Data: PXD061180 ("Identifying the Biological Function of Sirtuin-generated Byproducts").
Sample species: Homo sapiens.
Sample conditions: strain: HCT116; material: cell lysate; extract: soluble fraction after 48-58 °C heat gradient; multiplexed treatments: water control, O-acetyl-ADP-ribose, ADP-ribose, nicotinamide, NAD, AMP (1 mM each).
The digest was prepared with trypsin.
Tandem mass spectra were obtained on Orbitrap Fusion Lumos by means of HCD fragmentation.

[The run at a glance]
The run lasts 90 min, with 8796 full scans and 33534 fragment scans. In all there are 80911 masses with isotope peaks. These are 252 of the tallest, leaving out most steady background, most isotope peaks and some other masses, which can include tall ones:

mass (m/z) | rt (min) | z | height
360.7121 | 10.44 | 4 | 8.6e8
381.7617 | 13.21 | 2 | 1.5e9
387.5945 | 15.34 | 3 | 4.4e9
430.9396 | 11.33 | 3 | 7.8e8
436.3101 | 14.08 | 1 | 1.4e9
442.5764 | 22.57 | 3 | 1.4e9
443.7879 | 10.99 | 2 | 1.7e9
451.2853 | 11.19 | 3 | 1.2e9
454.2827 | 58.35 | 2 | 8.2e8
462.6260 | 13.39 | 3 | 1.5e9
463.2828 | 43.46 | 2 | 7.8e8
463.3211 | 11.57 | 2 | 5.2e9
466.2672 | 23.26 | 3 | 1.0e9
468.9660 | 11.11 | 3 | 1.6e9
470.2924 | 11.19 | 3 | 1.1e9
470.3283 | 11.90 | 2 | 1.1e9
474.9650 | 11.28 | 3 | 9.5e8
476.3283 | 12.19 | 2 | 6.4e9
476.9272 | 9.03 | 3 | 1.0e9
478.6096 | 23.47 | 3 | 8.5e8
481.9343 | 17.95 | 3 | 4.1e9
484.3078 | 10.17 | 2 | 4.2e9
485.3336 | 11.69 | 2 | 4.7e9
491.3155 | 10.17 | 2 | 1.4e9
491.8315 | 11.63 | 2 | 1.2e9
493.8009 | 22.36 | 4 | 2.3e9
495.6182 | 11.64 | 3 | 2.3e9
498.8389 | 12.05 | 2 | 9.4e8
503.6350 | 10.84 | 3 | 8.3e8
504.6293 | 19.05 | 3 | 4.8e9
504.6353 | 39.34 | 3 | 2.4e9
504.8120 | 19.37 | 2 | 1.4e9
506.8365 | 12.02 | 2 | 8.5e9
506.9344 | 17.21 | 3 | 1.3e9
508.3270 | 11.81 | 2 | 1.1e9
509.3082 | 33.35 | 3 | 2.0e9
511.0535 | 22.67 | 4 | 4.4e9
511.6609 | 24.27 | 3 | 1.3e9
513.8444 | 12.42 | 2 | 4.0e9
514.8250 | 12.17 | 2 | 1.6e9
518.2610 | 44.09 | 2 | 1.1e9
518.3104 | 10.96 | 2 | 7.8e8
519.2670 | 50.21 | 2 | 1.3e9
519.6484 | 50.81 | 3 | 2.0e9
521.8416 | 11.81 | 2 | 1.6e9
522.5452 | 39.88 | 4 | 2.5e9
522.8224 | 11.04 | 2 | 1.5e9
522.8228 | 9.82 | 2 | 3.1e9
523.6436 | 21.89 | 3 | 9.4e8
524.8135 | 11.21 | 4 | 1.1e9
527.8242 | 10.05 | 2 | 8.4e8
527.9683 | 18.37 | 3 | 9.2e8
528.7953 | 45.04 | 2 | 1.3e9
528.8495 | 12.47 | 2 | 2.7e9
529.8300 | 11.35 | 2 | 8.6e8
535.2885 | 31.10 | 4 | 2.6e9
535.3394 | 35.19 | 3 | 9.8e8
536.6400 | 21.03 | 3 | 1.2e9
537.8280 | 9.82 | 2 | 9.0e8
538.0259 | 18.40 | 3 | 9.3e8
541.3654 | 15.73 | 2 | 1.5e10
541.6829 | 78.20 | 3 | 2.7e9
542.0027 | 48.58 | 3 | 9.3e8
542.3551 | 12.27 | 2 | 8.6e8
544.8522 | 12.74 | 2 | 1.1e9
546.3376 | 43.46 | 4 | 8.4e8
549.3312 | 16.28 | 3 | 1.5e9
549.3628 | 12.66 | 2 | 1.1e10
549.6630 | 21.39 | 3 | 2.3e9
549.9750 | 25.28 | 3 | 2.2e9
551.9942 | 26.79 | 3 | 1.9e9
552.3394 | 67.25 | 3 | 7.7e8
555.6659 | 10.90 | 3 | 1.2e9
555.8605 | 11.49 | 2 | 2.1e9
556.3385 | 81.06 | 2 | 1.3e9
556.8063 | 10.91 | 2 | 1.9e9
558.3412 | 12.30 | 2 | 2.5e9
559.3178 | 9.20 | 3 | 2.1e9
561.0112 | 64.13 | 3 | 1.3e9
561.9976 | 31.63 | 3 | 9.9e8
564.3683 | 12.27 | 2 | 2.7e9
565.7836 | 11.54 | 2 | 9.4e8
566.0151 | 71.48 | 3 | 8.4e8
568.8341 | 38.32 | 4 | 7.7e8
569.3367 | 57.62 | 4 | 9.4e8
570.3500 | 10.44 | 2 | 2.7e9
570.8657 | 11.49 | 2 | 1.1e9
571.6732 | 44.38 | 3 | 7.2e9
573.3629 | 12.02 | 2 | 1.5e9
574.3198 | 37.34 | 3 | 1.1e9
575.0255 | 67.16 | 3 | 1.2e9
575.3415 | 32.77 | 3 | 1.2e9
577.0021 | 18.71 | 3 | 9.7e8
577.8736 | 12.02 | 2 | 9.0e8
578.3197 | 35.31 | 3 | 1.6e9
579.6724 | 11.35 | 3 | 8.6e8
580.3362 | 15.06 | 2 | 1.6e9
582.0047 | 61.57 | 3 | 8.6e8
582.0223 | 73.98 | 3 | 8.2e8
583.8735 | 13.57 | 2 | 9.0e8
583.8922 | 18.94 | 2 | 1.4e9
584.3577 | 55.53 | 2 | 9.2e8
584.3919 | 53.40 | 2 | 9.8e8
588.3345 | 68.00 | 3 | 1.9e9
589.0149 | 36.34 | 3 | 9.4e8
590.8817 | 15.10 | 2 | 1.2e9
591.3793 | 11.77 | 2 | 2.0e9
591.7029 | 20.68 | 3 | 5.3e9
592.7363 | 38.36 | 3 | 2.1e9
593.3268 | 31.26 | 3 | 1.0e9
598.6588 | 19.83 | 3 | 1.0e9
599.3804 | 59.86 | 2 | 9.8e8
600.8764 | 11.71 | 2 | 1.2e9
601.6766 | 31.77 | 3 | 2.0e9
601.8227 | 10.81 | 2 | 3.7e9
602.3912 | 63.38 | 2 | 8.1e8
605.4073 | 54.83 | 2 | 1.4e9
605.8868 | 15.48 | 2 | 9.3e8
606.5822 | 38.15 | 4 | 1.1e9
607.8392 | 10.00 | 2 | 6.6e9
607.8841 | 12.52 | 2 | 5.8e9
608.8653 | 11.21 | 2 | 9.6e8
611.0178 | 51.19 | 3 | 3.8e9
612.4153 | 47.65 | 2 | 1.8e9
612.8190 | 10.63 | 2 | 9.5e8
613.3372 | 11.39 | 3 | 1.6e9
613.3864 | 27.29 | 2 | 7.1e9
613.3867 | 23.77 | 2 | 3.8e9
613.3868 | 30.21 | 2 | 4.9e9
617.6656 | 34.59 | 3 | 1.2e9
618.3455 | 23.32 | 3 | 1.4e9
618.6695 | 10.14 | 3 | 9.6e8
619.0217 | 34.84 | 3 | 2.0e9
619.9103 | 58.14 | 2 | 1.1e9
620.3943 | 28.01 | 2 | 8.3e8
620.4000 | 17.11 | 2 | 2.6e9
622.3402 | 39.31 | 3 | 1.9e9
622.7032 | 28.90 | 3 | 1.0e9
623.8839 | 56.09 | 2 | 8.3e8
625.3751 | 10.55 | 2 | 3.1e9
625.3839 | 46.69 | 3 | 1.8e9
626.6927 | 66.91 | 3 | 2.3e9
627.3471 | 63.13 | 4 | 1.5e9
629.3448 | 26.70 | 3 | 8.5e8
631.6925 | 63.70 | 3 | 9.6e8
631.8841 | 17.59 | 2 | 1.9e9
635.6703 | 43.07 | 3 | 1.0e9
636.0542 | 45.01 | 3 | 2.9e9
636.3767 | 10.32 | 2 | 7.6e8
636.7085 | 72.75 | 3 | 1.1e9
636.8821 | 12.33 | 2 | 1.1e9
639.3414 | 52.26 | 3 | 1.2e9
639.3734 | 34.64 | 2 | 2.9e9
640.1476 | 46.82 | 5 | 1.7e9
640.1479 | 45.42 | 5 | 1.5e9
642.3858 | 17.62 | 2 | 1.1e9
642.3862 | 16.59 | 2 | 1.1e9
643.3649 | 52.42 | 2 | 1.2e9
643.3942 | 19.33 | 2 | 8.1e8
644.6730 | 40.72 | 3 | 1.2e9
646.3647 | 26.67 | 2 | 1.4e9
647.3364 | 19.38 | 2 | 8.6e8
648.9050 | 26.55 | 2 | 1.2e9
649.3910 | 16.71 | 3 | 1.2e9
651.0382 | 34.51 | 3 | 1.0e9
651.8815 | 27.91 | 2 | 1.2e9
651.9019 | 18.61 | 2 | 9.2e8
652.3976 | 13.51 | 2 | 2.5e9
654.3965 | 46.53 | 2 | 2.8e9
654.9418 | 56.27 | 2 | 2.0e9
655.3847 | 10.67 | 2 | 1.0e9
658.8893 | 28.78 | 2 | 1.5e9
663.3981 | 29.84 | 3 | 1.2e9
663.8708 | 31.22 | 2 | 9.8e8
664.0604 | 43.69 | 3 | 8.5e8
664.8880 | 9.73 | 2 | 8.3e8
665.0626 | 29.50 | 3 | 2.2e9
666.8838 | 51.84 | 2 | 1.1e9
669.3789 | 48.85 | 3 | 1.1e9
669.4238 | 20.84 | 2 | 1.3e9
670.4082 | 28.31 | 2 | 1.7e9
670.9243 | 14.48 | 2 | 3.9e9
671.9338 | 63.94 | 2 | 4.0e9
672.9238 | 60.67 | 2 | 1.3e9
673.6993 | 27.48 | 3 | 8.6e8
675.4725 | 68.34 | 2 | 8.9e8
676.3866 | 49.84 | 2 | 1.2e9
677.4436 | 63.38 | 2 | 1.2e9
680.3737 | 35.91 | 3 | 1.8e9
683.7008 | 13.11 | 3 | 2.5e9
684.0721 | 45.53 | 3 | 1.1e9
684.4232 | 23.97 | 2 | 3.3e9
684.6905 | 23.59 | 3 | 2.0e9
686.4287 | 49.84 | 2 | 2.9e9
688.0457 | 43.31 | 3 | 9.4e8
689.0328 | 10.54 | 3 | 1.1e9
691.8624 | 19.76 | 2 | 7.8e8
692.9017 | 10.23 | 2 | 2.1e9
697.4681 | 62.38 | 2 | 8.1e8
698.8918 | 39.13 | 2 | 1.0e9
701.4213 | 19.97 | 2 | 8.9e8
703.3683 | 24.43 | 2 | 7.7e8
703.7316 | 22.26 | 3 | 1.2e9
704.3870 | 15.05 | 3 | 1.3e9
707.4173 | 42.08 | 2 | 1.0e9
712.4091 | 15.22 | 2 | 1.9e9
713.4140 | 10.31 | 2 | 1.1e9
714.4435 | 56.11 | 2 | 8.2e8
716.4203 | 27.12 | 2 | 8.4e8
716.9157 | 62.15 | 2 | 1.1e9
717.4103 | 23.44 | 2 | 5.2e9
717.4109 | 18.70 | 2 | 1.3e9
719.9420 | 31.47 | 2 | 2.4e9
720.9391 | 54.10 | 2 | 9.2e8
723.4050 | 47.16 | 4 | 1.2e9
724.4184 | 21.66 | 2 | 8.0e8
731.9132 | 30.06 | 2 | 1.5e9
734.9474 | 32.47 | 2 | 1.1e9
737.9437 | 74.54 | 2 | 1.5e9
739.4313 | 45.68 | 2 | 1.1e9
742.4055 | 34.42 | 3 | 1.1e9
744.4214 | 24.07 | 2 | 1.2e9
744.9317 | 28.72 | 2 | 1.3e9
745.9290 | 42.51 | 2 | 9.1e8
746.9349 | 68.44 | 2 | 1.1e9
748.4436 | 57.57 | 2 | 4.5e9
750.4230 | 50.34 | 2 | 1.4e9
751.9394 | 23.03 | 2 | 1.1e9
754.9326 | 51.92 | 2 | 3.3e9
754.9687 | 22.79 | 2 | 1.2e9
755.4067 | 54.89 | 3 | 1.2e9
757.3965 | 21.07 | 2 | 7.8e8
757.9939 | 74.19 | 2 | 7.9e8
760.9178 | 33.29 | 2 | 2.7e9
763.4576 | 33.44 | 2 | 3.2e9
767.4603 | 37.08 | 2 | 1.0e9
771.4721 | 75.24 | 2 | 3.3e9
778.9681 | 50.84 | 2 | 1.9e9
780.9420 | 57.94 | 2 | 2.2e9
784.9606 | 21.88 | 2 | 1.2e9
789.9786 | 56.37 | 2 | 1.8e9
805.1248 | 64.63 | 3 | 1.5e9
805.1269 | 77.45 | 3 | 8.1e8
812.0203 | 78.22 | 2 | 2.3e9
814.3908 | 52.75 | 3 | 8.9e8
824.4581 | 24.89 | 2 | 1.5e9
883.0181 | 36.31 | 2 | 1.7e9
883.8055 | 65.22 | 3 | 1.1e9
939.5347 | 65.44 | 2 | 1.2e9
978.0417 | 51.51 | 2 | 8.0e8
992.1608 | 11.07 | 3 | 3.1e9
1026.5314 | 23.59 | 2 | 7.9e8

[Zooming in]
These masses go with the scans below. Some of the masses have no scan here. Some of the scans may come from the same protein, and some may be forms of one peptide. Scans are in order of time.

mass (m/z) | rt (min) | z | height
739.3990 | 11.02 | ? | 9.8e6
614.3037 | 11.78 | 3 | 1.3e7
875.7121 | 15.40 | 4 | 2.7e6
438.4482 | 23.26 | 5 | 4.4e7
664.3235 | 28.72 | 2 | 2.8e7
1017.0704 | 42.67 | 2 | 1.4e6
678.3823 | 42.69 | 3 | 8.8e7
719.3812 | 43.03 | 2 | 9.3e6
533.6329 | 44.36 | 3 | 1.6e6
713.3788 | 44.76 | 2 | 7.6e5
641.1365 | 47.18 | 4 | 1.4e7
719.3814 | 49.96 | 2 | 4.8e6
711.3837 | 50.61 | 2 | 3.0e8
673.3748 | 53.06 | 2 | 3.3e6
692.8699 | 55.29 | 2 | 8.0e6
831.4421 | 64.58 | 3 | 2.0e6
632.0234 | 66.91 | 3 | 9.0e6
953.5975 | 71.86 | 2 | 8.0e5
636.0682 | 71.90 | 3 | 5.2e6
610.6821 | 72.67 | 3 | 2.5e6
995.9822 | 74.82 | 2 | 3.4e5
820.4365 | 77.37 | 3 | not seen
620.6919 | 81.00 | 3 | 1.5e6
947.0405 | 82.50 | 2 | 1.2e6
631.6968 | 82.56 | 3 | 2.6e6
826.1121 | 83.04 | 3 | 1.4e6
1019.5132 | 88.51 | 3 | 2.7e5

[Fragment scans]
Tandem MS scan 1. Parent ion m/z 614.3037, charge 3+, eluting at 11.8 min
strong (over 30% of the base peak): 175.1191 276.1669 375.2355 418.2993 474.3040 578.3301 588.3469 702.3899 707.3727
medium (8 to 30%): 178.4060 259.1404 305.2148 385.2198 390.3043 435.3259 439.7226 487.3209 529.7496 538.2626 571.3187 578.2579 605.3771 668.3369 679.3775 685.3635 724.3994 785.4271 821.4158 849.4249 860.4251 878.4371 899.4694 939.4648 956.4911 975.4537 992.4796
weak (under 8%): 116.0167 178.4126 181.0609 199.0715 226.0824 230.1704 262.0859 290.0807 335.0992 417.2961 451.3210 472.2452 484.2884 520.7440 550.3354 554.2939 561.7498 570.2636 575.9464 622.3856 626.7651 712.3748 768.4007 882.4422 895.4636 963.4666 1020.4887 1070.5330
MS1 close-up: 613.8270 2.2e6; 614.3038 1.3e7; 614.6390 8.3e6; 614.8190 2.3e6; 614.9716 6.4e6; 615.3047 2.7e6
Fragment assignments:
y1+ 175.12
y2-NH3+ 259.14
internal NM(+15.99) 262.09
y2+ 276.17
internal C(+57.02)E 290.08
cleaved tag 305.21
y3+ 375.24
a1+ 390.30
b1+ 418.30
y4+ 474.30
a2+ 550.34
y5-NH3+ 571.32
b2+ 578.33
y5+ 588.35
a3+ 679.38
y6-NH3+ 685.36
y6+ 702.39
b3+ 707.37
y7-CH4SO+ 785.43
b4+ 821.42
y7+ 849.42
b5-H2O+ 860.43
b5+ 878.44
y8-CH4SO+ 899.47
y9-CH4SO+ 956.49
y8+ 963.47
b6-NH3+ 975.45
b6+ 992.48
y9+ 1020.49
y10-CH4SO+ 1070.53
Putative peptide: (+304.21)-LC(+57.02)ENGNM(+15.99)NNVVTR
Est. probability: 99%
Source protein: Ubiquitin carboxyl-terminal hydrolase 15 (USP15, Q9Y4E8)

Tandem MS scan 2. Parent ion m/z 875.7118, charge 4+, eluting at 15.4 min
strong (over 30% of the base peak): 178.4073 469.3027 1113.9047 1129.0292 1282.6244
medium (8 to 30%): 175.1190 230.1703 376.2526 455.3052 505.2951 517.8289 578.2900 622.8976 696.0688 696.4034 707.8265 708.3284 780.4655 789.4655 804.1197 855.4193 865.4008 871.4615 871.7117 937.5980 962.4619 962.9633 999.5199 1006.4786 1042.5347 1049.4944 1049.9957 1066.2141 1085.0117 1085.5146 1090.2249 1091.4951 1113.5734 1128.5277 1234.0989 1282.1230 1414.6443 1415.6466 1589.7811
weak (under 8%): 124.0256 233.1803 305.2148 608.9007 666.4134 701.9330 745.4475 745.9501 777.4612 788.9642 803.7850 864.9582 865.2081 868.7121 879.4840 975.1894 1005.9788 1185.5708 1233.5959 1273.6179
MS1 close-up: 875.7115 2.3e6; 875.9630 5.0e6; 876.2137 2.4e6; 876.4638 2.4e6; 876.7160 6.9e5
Fragment assignments:
y1+ 175.12
cleaved tag 305.21
b1+ 376.25
b3++ 469.30
b2+ 505.30
b4++ 517.83
y6+ 578.29
b6++ 622.90
b7++ 666.41
b14+++ 696.07
b14+++ isotope 696.40
b8++ 701.93
y14++ 707.83
y14++ isotope 708.33
b9++ 745.45
b9++ isotope 745.95
b10++ 788.96
b10++ isotope 789.47
b17+++ 803.79
y9+ 865.40
p-NH3++++ 871.46
p-NH3++++ isotope 871.71
b3+ 937.60
y18++ 962.46
y18++ isotope 962.96
y19++ 1005.98
y19++ isotope 1006.48
y20++ 1049.49
y20++ isotope 1050.00
y21++ 1085.01
y21++ isotope 1085.51
y11+ 1091.50
y22++ 1128.53
y22++ isotope 1129.03
y24++ 1233.60
y25-NH3++ 1273.62
y25++ 1282.12
y14+ 1414.64
y14+ isotope 1415.65
Putative peptide: (+304.21)-AEK(+304.21)PPLSASSPQQRPPEPETGESAGTSR
Est. probability: 99%
Source protein: TSC22 domain family protein 4 (TSC22D4, Q9Y3Q8)

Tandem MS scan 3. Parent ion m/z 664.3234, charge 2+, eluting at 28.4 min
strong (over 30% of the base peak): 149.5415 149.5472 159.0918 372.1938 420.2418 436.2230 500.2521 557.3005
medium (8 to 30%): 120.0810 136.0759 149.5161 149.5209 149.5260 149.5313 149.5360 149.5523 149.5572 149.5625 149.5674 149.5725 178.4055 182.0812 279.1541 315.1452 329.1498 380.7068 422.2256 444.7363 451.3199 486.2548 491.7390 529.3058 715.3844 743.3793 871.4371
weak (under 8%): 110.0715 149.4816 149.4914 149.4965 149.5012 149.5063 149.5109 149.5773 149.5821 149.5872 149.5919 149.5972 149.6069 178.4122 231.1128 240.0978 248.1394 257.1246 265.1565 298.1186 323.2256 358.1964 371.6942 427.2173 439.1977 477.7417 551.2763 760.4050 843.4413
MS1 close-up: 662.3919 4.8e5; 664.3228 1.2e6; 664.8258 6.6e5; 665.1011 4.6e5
Fragment assignments:
H immonium 110.07
F immonium 120.08
Y immonium 136.08
W immonium 159.09
y1+ 182.08
internal QQ 257.12
internal WQ 315.15
y2+ 329.15
b1+ 420.24
b4-H2O++ 427.22
b4++ 436.22
y3-H2O+ 439.20
b5-NH3++ 491.74
b5++ 500.25
a2+ 529.31
b2+ 557.30
a3+ 715.38
b3+ 743.38
a4+ 843.44
b4+ 871.44
Putative peptide: (+304.21)-DHWQQFY
Est. probability: 98%
Source protein: F-box only protein 2 (FBXO2, Q9UK22)

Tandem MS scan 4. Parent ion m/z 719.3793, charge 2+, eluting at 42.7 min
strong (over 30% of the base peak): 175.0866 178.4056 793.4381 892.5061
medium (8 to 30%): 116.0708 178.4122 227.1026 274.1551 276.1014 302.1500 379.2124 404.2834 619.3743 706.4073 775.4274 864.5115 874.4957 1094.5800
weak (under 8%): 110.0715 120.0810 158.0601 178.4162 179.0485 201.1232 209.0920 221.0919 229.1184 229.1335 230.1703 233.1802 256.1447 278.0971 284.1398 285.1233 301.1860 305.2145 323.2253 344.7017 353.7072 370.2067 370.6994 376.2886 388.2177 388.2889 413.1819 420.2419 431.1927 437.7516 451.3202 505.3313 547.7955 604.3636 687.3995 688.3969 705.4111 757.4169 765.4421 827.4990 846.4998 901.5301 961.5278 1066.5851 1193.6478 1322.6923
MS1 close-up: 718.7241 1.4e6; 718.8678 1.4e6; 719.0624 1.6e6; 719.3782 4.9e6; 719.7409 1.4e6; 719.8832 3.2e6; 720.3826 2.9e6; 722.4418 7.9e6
Fragment assignments:
y1+ 116.07
internal VE-CO 201.12
y2-H2O+ 227.10
internal VE 229.12
internal VW(+15.99)-CO 274.16
internal VW(+15.99) 302.15
cleaved tag 305.21
a1+ 376.29
b1+ 404.28
internal W(+15.99)VE-H2O 413.18
internal W(+15.99)VE 431.19
b2+ 505.33
b3+ 619.37
b4-H2O+ 688.40
b4+ 706.41
a5+ 765.44
b5-H2O+ 775.43
b5+ 793.44
a6+ 864.51
b6-H2O+ 874.50
b6+ 892.51
a7+ 1066.59
b7+ 1094.58
b8+ 1193.65
b9+ 1322.69
Putative peptide: (+304.21)-VTNSSVW(+15.99)VEP
Est. probability: 90%
Source protein: F-box only protein 2 (FBXO2, Q9UK22)

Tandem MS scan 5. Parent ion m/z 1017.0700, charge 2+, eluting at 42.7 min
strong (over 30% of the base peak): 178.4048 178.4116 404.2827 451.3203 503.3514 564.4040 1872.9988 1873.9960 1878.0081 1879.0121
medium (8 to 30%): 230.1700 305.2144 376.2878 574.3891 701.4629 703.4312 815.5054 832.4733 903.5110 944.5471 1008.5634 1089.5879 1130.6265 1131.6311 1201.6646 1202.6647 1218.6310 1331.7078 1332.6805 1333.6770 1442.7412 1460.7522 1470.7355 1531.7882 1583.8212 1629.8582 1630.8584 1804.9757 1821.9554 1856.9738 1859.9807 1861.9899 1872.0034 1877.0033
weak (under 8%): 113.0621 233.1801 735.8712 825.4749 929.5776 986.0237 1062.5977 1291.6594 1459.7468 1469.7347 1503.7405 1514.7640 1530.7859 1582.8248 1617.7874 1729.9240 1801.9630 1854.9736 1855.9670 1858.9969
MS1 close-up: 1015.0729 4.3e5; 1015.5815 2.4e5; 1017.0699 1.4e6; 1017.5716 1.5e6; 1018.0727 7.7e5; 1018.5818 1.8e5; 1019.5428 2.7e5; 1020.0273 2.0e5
Fragment assignments:
cleaved tag 305.21
a1+ 376.29
b1+ 404.28
y1+ 451.32
b2+ 503.35
y2+ 564.40
b3+ 574.39
y3+ 701.46
b4+ 703.43
y4+ 815.51
b5+ 832.47
b6+ 903.51
y5+ 944.55
p-NH3++ 1008.56
b7+ 1089.59
y6+ 1130.63
y6+ isotope 1131.63
y7+ 1201.66
y7+ isotope 1202.66
b8+ 1218.63
b9+ 1332.68
b9+ isotope 1333.68
y9+ 1459.75
b10+ 1469.73
y10+ 1530.79
b11+ 1582.82
y11+ 1629.86
Putative peptide: (+304.21)-VVAEEAWENHLK(+304.21)
Est. probability: 99%
Source protein: Ubiquitin carboxyl-terminal hydrolase 15 (USP15, Q9Y4E8)

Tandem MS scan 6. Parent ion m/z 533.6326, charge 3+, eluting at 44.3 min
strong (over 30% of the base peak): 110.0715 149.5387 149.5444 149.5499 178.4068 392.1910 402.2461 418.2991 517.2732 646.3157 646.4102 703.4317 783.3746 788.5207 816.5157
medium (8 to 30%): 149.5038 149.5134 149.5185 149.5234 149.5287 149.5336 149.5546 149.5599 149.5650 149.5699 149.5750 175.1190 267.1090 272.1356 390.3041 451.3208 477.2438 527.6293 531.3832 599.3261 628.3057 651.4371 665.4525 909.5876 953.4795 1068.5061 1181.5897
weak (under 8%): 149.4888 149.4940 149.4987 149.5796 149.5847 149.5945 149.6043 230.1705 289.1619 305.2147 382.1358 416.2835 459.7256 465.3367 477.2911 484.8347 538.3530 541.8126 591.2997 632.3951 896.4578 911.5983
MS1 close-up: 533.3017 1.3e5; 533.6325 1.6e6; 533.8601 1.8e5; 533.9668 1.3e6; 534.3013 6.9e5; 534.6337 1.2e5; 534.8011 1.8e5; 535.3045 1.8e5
Fragment assignments:
H immonium 110.07
y1+ 175.12
internal HE 267.11
y2-NH3+ 272.14
y2+ 289.16
cleaved tag 305.21
internal HED 382.14
a1+ 390.30
y6++ 392.19
y3+ 402.25
b1+ 418.30
y8++ 477.24
b6++ 477.29
y4+ 517.27
p-H2O+++ 527.63
b2+ 531.38
b7++ 541.81
y10++ 591.30
b8++ 599.33
y5-H2O+ 628.31
y5+ 646.32
b3+ 646.41
b4+ 703.43
y6+ 783.37
a5+ 788.52
b5+ 816.52
y7+ 896.46
y8+ 953.48
y9+ 1068.51
y10+ 1181.59
Putative peptide: (+304.21)-LLDGLHEDLNR
Est. probability: 99%
Source protein: Ubiquitin carboxyl-terminal hydrolase 15 (USP15, Q9Y4E8) (or a close relative)

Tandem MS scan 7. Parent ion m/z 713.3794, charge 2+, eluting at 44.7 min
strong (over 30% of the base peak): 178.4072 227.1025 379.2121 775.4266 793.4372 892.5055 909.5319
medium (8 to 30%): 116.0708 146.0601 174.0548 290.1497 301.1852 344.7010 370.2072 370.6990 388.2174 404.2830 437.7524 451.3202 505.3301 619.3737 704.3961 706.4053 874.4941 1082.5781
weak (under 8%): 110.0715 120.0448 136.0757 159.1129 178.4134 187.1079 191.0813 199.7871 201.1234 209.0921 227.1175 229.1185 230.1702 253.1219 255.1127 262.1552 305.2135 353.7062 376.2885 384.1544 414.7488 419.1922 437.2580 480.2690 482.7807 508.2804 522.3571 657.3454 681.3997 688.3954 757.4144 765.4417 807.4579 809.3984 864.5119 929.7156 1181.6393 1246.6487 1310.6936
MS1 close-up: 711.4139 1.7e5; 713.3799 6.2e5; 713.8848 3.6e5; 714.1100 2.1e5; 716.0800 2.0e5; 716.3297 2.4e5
Relative to scan 4, this peptide measures about 12.00 Da lighter. The peaks in common include that scan's b1+, b2+, b3+, b4+, b5+, b6+ and y1+. Shifted by that mass: that scan's b7+ to 1082.58, b8+ to 1181.64, b9+ to 1310.69.
Fragment assignments:
y1+ 116.07
internal SV-CO 159.11
internal SV 187.11
internal VE-CO 201.12
y2-H2O+ 227.10
internal VE 229.12
internal VW(+3.99)-CO 262.16
internal VW(+3.99) 290.15
cleaved tag 305.21
a1+ 376.29
b1+ 404.28
internal W(+3.99)VE 419.19
b2+ 505.33
b3+ 619.37
b4-H2O+ 688.40
b4+ 706.41
a5+ 765.44
b5-H2O+ 775.43
b5+ 793.44
a6+ 864.51
b6-H2O+ 874.49
b6+ 892.51
b7+ 1082.58
b8+ 1181.64
b9+ 1310.69
Putative peptide: (+304.21)-VTNSSVW(+3.99)VEP
Est. probability: 90%
Source protein: F-box only protein 2 (FBXO2, Q9UK22)

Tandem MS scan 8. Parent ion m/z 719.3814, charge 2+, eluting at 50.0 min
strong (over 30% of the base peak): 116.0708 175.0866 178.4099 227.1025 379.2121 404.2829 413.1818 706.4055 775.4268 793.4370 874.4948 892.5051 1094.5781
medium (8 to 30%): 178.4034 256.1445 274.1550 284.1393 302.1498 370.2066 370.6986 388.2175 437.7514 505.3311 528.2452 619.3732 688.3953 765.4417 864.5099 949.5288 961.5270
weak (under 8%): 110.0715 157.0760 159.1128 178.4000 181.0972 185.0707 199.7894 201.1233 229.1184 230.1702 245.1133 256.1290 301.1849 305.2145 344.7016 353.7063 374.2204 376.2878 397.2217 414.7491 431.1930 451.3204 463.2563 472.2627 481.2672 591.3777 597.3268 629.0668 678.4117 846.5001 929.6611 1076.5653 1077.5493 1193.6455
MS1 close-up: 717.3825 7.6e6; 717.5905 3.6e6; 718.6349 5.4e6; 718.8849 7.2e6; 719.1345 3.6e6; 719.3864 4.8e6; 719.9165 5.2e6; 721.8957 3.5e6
The same precursor as scan 4, but 7 min later. Recurring here: that scan's b2+, b3+, b4+, b5+, b6+, b7+, b8+ and y1+.
Fragment assignments:
y1+ 116.07
internal VE-CO 201.12
y2-H2O+ 227.10
internal VE 229.12
y2+ 245.11
internal VW(+15.99)-CO 274.16
internal VW(+15.99) 302.15
cleaved tag 305.21
a1+ 376.29
b1+ 404.28
internal W(+15.99)VE-H2O 413.18
internal W(+15.99)VE 431.19
b2+ 505.33
y4-H2O+ 528.25
a3+ 591.38
b3+ 619.37
a4+ 678.41
b4-H2O+ 688.40
b4+ 706.41
a5+ 765.44
b5-H2O+ 775.43
b5+ 793.44
a6+ 864.51
b6-H2O+ 874.49
b6+ 892.51
b7-H2O+ 1076.57
b7-NH3+ 1077.55
b7+ 1094.58
b8+ 1193.65
Putative peptide: (+304.21)-VTNSSVW(+15.99)VEP
Est. probability: 90%
Source protein: F-box only protein 2 (FBXO2, Q9UK22)

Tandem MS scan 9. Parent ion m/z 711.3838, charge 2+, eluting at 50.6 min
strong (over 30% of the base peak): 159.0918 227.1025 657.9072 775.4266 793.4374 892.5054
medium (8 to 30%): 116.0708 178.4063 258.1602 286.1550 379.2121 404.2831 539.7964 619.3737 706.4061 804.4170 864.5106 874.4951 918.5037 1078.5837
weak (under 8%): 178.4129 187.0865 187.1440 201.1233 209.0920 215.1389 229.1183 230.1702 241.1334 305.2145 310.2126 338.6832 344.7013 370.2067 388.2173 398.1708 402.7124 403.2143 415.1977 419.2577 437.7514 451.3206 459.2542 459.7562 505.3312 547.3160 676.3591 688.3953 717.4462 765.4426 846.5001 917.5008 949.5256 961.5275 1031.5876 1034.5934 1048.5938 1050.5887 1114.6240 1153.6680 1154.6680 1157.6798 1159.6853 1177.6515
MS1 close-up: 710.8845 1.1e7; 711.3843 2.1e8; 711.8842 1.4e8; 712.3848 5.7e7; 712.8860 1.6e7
Against scan 7, the neutral mass is about 3.99 Da lighter. Recurring here: that scan's b1+, b2+, b3+, b4+, b5+, b6+ and y1+. Moved by the same mass: that scan's b7+ to 1078.58, b8+ to 1177.65.
Fragment assignments:
y1+ 116.07
W immonium 159.09
internal VE-CO 201.12
y2-H2O+ 227.10
internal VE 229.12
internal VW-CO 258.16
internal VW 286.16
cleaved tag 305.21
b1+ 404.28
internal WVE 415.20
b2+ 505.33
b3+ 619.37
b4-H2O+ 688.40
b4+ 706.41
a5+ 765.44
b5-H2O+ 775.43
b5+ 793.44
a6+ 864.51
b6-H2O+ 874.50
b6+ 892.51
a7+ 1050.59
b7+ 1078.58
b8+ 1177.65
Putative peptide: (+304.21)-VTNSSVWVEP
Est. probability: 99%
Source protein: F-box only protein 2 (FBXO2, Q9UK22)

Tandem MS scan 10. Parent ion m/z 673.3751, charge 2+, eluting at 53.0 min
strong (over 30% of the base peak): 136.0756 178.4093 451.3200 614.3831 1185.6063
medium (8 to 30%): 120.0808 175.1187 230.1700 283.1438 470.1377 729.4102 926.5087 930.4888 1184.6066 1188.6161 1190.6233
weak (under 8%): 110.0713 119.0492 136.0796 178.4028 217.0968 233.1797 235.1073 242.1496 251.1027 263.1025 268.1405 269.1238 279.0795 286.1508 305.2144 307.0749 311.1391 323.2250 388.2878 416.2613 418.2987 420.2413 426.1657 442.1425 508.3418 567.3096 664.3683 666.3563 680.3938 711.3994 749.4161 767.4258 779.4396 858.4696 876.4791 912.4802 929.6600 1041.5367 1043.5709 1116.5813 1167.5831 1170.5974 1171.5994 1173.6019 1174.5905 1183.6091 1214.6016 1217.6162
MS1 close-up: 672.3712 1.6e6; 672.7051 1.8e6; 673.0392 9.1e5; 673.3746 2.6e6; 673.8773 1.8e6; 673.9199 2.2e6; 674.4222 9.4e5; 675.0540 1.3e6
Fragment assignments:
F immonium 120.08
Y immonium 136.08
y1+ 175.12
y2-NH3+ 286.15
cleaved tag 305.21
y3+ 416.26
b1+ 420.24
b2+ 567.31
p-H2O++ 664.37
y5+ 666.36
b3+ 680.39
b4-H2O+ 749.42
b4+ 767.43
y6+ 779.44
b5-H2O+ 912.48
y7+ 926.51
b5+ 930.49
b6+ 1043.57
Putative peptide: (+304.21)-DFISYLQR
Est. probability: 99%
Source protein: Protein disulfide-isomerase A3 (PDIA3, P30101)

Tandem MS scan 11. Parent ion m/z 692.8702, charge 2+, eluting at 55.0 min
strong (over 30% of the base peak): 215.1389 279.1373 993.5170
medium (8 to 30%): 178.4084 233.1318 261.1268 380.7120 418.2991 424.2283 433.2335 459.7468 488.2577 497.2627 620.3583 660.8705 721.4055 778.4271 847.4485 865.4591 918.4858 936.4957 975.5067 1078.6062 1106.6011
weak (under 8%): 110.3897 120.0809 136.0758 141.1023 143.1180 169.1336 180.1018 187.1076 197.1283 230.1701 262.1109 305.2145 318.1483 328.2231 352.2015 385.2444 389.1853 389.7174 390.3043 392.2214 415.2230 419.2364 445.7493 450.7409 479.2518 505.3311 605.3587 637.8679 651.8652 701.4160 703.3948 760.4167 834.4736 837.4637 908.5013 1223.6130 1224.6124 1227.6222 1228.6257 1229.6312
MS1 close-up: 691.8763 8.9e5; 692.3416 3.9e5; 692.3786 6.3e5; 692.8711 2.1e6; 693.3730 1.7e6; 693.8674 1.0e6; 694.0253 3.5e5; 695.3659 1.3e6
Fragment assignments:
y2-CH4SO+ 215.14
y2-H2O+ 261.13
y2+ 279.14
cleaved tag 305.21
internal GLM(+15.99) 318.15
y3-CH4SO+ 328.22
y4-CH4SO+ 385.24
internal AGLM(+15.99) 389.19
a1+ 390.30
y3+ 392.22
b1+ 418.30
b2+ 505.33
b3+ 620.36
p-CH4SO++ 660.87
b4-H2O+ 703.39
b4+ 721.41
b5-H2O+ 760.42
b5+ 778.43
a6+ 837.46
b6-H2O+ 847.45
b6+ 865.46
a7+ 908.50
b7-H2O+ 918.49
b7+ 936.50
b8-H2O+ 975.51
b8+ 993.52
a9+ 1078.61
b9+ 1106.60
Putative peptide: (+304.21)-ISDTGSAGLM(+15.99)L
Est. probability: 99%
Source protein: Protein disulfide-isomerase A3 (PDIA3, P30101)

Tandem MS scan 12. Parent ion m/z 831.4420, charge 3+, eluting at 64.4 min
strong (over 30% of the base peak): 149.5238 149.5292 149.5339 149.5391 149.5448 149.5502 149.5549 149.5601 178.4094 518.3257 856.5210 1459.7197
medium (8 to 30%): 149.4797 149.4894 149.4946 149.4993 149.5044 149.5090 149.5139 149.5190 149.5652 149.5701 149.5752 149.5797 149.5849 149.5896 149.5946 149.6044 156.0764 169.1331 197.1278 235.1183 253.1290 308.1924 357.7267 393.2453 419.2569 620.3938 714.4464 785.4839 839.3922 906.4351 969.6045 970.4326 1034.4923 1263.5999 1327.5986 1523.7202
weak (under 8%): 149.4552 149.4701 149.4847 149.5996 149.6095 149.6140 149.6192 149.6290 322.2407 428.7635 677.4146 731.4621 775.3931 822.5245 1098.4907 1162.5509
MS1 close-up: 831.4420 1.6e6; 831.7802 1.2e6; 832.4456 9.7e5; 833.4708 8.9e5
Fragment assignments:
b1+ 419.26
b2+ 518.33
b4+ 714.45
y7-CH4SO+ 775.39
b5+ 785.48
y7+ 839.39
b6+ 856.52
y8-CH4SO+ 906.44
b7+ 969.60
y8+ 970.43
y9-CH4SO+ 1034.49
y9+ 1098.49
y10-CH4SO+ 1162.55
y11-CH4SO+ 1263.60
y11+ 1327.60
y13-CH4SO+ 1459.72
y13+ 1523.72
Putative peptide: (+304.21)-NVPVAALPVTQQMTEM(+15.99)SISR
Est. probability: 95%
Source protein: AN1-type zinc finger protein 5 (ZFAND5, O76080)

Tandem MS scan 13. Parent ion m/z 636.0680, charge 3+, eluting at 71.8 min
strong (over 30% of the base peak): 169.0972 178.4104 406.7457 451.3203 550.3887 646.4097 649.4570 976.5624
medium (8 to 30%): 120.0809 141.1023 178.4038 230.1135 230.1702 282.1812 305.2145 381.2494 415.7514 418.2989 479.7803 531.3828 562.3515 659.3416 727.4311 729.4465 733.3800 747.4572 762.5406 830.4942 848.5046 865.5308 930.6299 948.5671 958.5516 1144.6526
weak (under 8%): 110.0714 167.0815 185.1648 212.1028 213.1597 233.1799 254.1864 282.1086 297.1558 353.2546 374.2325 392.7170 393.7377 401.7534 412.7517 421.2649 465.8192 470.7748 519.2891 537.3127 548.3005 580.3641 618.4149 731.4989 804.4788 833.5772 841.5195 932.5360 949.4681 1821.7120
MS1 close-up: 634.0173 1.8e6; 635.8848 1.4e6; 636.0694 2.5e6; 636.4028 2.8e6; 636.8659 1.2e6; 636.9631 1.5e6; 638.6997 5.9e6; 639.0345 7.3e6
Fragment assignments:
internal PA-CO 141.10
internal PA 169.10
internal IV-CO 185.16
internal TQ-H2O 212.10
internal IV 213.16
internal TQ 230.11
internal PAI 282.18
internal QPA 297.16
cleaved tag 305.21
internal PAIV 381.25
b1+ 418.30
y1+ 451.32
y6++ 465.82
b2+ 531.38
y2+ 550.39
a3+ 618.41
b3+ 646.41
y3+ 649.46
b4-H2O+ 729.45
b4+ 747.46
y4+ 762.54
b5-H2O+ 830.49
y5+ 833.58
b5+ 848.50
y6+ 930.63
a6+ 948.57
b6-H2O+ 958.55
b6+ 976.56
b8+ 1144.65
Putative peptide: (+304.21)-LLDTTQPAIVVK(+304.21)
Est. probability: 99%
Source protein: F-box only protein 2 (FBXO2, Q9UK22)

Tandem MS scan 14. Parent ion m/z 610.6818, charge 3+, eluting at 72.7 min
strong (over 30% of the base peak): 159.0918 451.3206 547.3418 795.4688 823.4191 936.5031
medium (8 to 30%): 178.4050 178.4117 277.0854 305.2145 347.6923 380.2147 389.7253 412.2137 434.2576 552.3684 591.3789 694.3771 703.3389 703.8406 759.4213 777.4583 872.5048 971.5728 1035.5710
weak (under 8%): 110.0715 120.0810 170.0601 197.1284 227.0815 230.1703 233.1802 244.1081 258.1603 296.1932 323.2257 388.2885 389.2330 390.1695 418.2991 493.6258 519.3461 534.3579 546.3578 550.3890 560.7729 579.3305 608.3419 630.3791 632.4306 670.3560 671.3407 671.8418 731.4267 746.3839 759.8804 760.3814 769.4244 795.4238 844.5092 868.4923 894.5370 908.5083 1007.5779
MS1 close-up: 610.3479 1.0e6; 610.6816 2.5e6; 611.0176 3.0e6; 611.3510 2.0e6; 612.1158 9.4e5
Fragment assignments:
W immonium 159.09
internal WG 244.11
internal M(+15.99)E 277.09
y3-H2O++ 296.19
cleaved tag 305.21
y4-H2O++ 389.23
y4-NH3++ 389.73
internal LM(+15.99)E 390.17
b1+ 434.26
y1+ 451.32
a2+ 519.35
y2-H2O+ 534.36
b2+ 547.34
y2+ 552.37
y3-H2O+ 591.38
b3-CH4SO+ 630.38
b3+ 694.38
b4-CH4SO+ 759.42
y4-H2O+ 777.46
a4+ 795.42
y4+ 795.47
b4+ 823.42
b5-CH4SO+ 872.50
y5+ 894.54
a5+ 908.51
b5+ 936.50
b6-CH4SO+ 971.57
a6+ 1007.58
b6+ 1035.57
Putative peptide: (+304.21)-ELM(+15.99)ELVWGTK(+304.21)
Est. probability: 99%
Source protein: Ubiquitin carboxyl-terminal hydrolase MINDY-3 (MINDY3, Q9H8M7)

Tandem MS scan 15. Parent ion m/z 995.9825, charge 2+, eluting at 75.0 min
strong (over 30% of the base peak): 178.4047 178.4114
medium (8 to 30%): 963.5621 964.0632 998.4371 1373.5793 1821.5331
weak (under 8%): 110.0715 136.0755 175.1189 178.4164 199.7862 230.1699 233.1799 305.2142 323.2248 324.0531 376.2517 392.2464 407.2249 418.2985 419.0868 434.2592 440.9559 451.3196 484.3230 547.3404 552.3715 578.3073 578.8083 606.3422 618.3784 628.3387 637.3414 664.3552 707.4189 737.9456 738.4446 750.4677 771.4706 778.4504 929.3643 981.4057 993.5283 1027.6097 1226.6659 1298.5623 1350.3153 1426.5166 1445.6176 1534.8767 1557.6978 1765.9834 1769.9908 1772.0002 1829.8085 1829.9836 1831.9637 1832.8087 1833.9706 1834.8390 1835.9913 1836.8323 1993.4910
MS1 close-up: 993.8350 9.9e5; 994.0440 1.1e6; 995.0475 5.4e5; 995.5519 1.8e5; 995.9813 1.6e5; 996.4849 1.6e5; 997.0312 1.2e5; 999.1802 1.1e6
Fragment assignments: no ion series assigned
Putative peptide: unassigned

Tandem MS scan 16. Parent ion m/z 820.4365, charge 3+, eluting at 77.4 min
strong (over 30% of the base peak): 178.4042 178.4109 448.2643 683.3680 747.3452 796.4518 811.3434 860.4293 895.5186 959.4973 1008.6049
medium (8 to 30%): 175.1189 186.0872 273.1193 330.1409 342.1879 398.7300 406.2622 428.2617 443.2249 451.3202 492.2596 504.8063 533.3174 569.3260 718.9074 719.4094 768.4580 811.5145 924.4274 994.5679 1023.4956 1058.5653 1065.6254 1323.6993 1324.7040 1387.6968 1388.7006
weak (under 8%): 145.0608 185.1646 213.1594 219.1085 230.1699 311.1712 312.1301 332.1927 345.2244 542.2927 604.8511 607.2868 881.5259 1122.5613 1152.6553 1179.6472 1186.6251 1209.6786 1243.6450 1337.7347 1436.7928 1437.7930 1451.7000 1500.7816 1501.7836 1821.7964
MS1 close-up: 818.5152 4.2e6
Fragment assignments:
internal GS 145.06
y1+ 175.12
internal IV-CO 185.16
internal GQ 186.09
internal IV 213.16
internal SGQ 273.12
internal GSGQ 330.14
y3+ 345.22
b1+ 406.26
y4-CH4SO+ 428.26
y4+ 492.26
b2+ 569.33
y5+ 607.29
b3+ 683.37
y7-CH4SO+ 747.35
a4+ 768.46
b4+ 796.45
y7+ 811.34
y8-CH4SO+ 860.43
b5+ 895.52
y8+ 924.43
y9-CH4SO+ 959.50
b6+ 1008.60
y9+ 1023.50
y10-CH4SO+ 1058.57
b7+ 1065.63
y10+ 1122.56
b8+ 1152.66
y11-CH4SO+ 1186.63
b9+ 1209.68
y12-CH4SO+ 1243.65
b10+ 1337.73
y14-CH4SO+ 1387.70
y14-CH4SO+ isotope 1388.70
y14+ 1451.70
y15-CH4SO+ 1500.78
y15-CH4SO+ isotope 1501.78
Putative peptide: (+304.21)-TYNIVLGSGQVVLGM(+15.99)DM(+15.99)GLR
Est. probability: 99%
Source protein: Peptidyl-prolyl cis-trans isomerase FKBP9 (FKBP9, O95302)

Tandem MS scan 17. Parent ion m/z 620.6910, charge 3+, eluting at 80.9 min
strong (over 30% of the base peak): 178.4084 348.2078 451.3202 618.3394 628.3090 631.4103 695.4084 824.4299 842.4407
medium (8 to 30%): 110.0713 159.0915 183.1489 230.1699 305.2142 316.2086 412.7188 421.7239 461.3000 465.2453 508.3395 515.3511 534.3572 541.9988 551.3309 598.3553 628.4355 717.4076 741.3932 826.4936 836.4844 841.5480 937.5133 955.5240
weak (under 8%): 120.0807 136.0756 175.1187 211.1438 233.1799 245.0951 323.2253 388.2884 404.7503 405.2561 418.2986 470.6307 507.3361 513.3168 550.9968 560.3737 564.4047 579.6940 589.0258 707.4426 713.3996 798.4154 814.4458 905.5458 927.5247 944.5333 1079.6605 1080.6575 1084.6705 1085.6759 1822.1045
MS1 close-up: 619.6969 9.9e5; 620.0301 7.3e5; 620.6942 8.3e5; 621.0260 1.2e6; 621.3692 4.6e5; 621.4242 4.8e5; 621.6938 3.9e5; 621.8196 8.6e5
Fragment assignments:
Y immonium 136.08
internal LP-CO 183.15
internal LP 211.14
internal PM(+15.99) 245.10
cleaved tag 305.21
y3-CH4SO++ 316.21
y3++ 348.21
y4++ 404.75
y4++ isotope 405.26
y1+ 451.32
b1+ 465.25
y2-CH4SO+ 534.36
y2+ 598.36
b2+ 628.31
y3-CH4SO+ 631.41
y3+ 695.41
a3+ 713.40
b3+ 741.39
a4+ 814.45
b4-H2O+ 824.43
y5-CH4SO+ 841.55
b4+ 842.44
y5+ 905.55
a5+ 927.52
b5-H2O+ 937.51
b5+ 955.52
Putative peptide: (+304.21)-C(+57.02)YLTLPLPM(+15.99)K(+304.21)
Est. probability: 99%
Source protein: Ubiquitin carboxyl-terminal hydrolase 15 (USP15, Q9Y4E8)

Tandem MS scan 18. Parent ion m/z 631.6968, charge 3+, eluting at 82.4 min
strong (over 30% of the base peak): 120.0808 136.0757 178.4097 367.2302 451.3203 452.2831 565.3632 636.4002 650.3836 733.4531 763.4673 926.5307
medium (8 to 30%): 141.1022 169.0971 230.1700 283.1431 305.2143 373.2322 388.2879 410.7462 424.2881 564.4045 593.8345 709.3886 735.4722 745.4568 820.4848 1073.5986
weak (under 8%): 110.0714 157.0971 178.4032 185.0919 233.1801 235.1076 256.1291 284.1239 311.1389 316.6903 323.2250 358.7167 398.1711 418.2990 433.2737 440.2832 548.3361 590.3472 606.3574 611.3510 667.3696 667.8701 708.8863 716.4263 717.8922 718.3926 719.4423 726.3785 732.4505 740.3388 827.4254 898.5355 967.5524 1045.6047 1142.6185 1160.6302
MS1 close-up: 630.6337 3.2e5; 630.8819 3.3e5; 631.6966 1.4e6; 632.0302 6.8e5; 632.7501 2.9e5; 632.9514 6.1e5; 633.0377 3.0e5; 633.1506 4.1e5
Fragment assignments:
F immonium 120.08
Y immonium 136.08
internal PA-CO 141.10
internal SP-CO 157.10
internal PA 169.10
internal SP 185.09
internal FS 235.11
internal SPA 256.13
internal YF-CO 283.14
cleaved tag 305.21
internal YF 311.14
y4-NH3++ 358.72
y4++ 367.23
internal YFS 398.17
y5++ 410.75
a1+ 424.29
y1+ 451.32
b1+ 452.28
y2-NH3+ 548.34
y2+ 565.36
y3+ 636.40
b3+ 650.38
y4-NH3+ 716.43
y4+ 733.45
a4+ 735.47
b4-H2O+ 745.46
b4+ 763.47
y5+ 820.48
a5+ 898.54
b5+ 926.53
y6+ 967.55
a6+ 1045.60
b6+ 1073.60
b7-H2O+ 1142.62
b7+ 1160.63
Putative peptide: (+304.21)-FPTIYFSPANK(+304.21)
Est. probability: 99%
Source protein: Protein disulfide-isomerase A3 (PDIA3, P30101)

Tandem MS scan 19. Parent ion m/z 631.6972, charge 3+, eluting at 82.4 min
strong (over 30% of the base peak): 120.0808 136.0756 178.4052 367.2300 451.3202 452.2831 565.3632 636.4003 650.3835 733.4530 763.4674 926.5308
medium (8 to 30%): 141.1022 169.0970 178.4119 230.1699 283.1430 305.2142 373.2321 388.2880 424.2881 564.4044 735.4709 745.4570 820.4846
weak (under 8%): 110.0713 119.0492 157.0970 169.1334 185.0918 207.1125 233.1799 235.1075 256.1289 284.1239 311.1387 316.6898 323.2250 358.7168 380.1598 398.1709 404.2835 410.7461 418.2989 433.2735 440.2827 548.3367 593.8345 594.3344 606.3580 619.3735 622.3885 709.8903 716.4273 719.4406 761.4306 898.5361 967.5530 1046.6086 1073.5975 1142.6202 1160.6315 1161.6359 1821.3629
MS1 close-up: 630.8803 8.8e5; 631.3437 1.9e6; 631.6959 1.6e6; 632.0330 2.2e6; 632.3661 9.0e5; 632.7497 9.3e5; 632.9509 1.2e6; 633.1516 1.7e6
Same precursor as scan 18 and at about the same time. The peaks in common include that scan's y1+, y2+, y3+, y4+, y4++, y5+, y5++ and y6+.
Fragment assignments:
F immonium 120.08
Y immonium 136.08
internal PA-CO 141.10
internal SP-CO 157.10
internal PA 169.10
internal SP 185.09
internal FS-CO 207.11
internal FS 235.11
internal SPA 256.13
internal YF-CO 283.14
cleaved tag 305.21
internal YF 311.14
y4-NH3++ 358.72
y4++ 367.23
internal YFS-H2O 380.16
internal YFS 398.17
y5++ 410.75
a1+ 424.29
y1+ 451.32
b1+ 452.28
y2-NH3+ 548.34
y2+ 565.36
y3-NH3+ 619.37
a3+ 622.39
y3+ 636.40
b3+ 650.38
y4-NH3+ 716.43
y4+ 733.45
a4+ 735.47
b4-H2O+ 745.46
b4+ 763.47
y5+ 820.48
a5+ 898.54
b5+ 926.53
y6+ 967.55
b6+ 1073.60
b7-H2O+ 1142.62
b7+ 1160.63
b7+ isotope 1161.64
Putative peptide: (+304.21)-FPTIYFSPANK(+304.21)
Est. probability: 99%
Source protein: Protein disulfide-isomerase A3 (PDIA3, P30101)

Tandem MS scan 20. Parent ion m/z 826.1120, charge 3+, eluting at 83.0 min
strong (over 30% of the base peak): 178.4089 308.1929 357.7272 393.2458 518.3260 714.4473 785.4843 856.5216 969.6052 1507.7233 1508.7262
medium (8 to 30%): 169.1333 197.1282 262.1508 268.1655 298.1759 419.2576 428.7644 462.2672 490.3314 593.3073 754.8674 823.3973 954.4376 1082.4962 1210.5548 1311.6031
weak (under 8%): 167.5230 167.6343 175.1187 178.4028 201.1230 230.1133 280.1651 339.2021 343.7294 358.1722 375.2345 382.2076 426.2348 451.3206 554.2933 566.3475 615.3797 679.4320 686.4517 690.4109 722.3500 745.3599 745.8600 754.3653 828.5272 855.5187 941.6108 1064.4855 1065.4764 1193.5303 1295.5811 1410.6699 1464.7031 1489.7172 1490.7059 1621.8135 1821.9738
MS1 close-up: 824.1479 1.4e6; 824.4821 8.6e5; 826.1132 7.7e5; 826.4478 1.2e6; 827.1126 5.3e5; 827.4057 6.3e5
Compared with scan 12, this peptide measures about 15.99 Da lighter. The peaks in common include scan 12's b1+, b2+, b4+, b5+, b6+ and b7+. Moved by the same mass: scan 12's y7+ to 823.40, y8+ to 954.44, y9+ to 1082.50, y11+ to 1311.60, y13+ to 1507.72.
Fragment assignments:
internal VP-CO 169.13
y1+ 175.12
internal VP 197.13
internal VT 201.12
internal TQ 230.11
y2+ 262.15
internal PVA 268.17
internal PVT-H2O 280.17
internal PVT 298.18
internal PVAA 339.20
internal TQQ 358.17
y3+ 375.23
b1+ 419.26
internal PVTQ 426.23
y4+ 462.27
a2+ 490.33
b2+ 518.33
internal PVTQQ 554.29
y5+ 593.31
b3+ 615.38
a4+ 686.45
b4+ 714.45
y6+ 722.35
y13-H2O++ 745.36
y13++ 754.37
b5+ 785.48
y7+ 823.40
a6+ 828.53
b6+ 856.52
a7+ 941.61
y8+ 954.44
b7+ 969.61
y9-H2O+ 1064.49
y9-NH3+ 1065.48
y9+ 1082.50
y10-NH3+ 1193.53
y10+ 1210.55
y11+ 1311.60
y12+ 1410.67
y13-H2O+ 1489.72
y13-NH3+ 1490.71
y13+ 1507.72
y13+ isotope 1508.73
Putative peptide: (+304.21)-NVPVAALPVTQQMTEMSISR
Est. probability: 99%
Source protein: AN1-type zinc finger protein 5 (ZFAND5, O76080)

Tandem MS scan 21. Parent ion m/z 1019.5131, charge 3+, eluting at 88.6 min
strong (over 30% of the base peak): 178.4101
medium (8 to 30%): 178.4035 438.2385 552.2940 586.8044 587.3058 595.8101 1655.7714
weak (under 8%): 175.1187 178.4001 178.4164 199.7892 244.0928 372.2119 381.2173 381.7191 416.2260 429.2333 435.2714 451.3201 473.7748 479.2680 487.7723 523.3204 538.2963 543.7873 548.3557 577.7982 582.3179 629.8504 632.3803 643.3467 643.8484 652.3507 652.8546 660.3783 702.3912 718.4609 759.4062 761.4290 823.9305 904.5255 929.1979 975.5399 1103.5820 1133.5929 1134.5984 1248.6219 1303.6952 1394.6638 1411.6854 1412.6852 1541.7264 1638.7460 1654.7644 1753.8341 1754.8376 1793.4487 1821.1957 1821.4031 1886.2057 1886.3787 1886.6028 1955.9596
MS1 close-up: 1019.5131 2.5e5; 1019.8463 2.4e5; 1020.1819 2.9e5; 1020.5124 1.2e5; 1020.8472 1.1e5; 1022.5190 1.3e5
Fragment assignments:
y1+ 175.12
internal NE 244.09
b4-H2O++ 372.21
b4++ 381.22
b5-H2O++ 429.23
y3+ 435.27
b5++ 438.24
b6++ 487.77
b2+ 523.32
y4+ 548.36
b7++ 552.29
b8-H2O++ 586.80
b8-H2O++ isotope 587.31
b8++ 595.81
a3+ 632.38
b9-H2O++ 643.35
b9-H2O++ isotope 643.85
b9++ 652.35
b9++ isotope 652.85
b3+ 660.38
y6+ 718.46
b4+ 761.43
y8+ 904.53
b7+ 1103.58
y10+ 1133.59
y10+ isotope 1134.60
y11+ 1248.62
b9+ 1303.70
y12-NH3+ 1394.66
y12+ 1411.69
y12+ isotope 1412.69
y14+ 1654.76
y15+ 1753.83
y15+ isotope 1754.84
Putative peptide: (+304.21)-FAHTNVESLVNEYDDNGEGIILFR
Est. probability: 99%
Source protein: Protein disulfide-isomerase A3 (PDIA3, P30101)

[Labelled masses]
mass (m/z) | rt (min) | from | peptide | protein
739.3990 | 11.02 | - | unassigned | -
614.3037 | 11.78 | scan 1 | (+304.21)-LC(+57.02)ENGNM(+15.99)NNVVTR | USP15
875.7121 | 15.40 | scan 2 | (+304.21)-AEK(+304.21)PPLSASSPQQRPPEPETGESAGTSR | TSC22D4
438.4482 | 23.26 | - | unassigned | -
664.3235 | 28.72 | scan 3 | (+304.21)-DHWQQFY | FBXO2
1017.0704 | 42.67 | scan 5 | (+304.21)-VVAEEAWENHLK(+304.21) | USP15
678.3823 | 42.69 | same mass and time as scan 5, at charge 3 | (+304.21)-VVAEEAWENHLK(+304.21) | USP15
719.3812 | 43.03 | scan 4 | (+304.21)-VTNSSVW(+15.99)VEP | FBXO2
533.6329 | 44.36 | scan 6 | (+304.21)-LLDGLHEDLNR | USP15 (or a close relative)
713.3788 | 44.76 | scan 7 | (+304.21)-VTNSSVW(+3.99)VEP | FBXO2
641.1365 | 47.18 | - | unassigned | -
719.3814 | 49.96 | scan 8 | (+304.21)-VTNSSVW(+15.99)VEP | FBXO2
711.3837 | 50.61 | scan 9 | (+304.21)-VTNSSVWVEP | FBXO2
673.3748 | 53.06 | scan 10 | (+304.21)-DFISYLQR | PDIA3
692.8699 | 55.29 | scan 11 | (+304.21)-ISDTGSAGLM(+15.99)L | PDIA3
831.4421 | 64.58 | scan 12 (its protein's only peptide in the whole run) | (+304.21)-NVPVAALPVTQQMTEM(+15.99)SISR | ZFAND5 (rests on one peptide)
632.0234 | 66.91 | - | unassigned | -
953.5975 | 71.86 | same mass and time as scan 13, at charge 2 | (+304.21)-LLDTTQPAIVVK(+304.21) | FBXO2
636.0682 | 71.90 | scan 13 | (+304.21)-LLDTTQPAIVVK(+304.21) | FBXO2
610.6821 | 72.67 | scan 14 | (+304.21)-ELM(+15.99)ELVWGTK(+304.21) | MINDY3
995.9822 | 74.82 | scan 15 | unassigned | -
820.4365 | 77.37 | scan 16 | (+304.21)-TYNIVLGSGQVVLGM(+15.99)DM(+15.99)GLR | FKBP9
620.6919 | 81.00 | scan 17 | (+304.21)-C(+57.02)YLTLPLPM(+15.99)K(+304.21) | USP15
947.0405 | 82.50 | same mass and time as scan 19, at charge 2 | (+304.21)-FPTIYFSPANK(+304.21) | PDIA3
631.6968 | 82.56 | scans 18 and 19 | (+304.21)-FPTIYFSPANK(+304.21) | PDIA3
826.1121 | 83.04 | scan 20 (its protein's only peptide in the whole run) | (+304.21)-NVPVAALPVTQQMTEMSISR | ZFAND5 (rests on one peptide)
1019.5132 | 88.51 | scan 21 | (+304.21)-FAHTNVESLVNEYDDNGEGIILFR | PDIA3

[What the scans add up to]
- Scans 1, 5, 6 and 17: 4 peptides of Ubiquitin carboxyl-terminal hydrolase 15 (USP15, Q9Y4E8). These scans cover residues 138-150, 388-398, 417-428 and 462-471 of its 981 residues. 1 of the peptides could also come from a close relative.
- Scans 3, 4, 7, 8, 9 and 13: 3 peptides of F-box only protein 2 (FBXO2, Q9UK22). These scans cover residues 108-114, 193-204 and 287-296 of its 296 residues.
- Scans 10, 11, 18, 19 and 21: 4 peptides of Protein disulfide-isomerase A3 (PDIA3, P30101). These scans cover residues 39-49, 184-207, 450-460 and 475-482 of its 505 residues.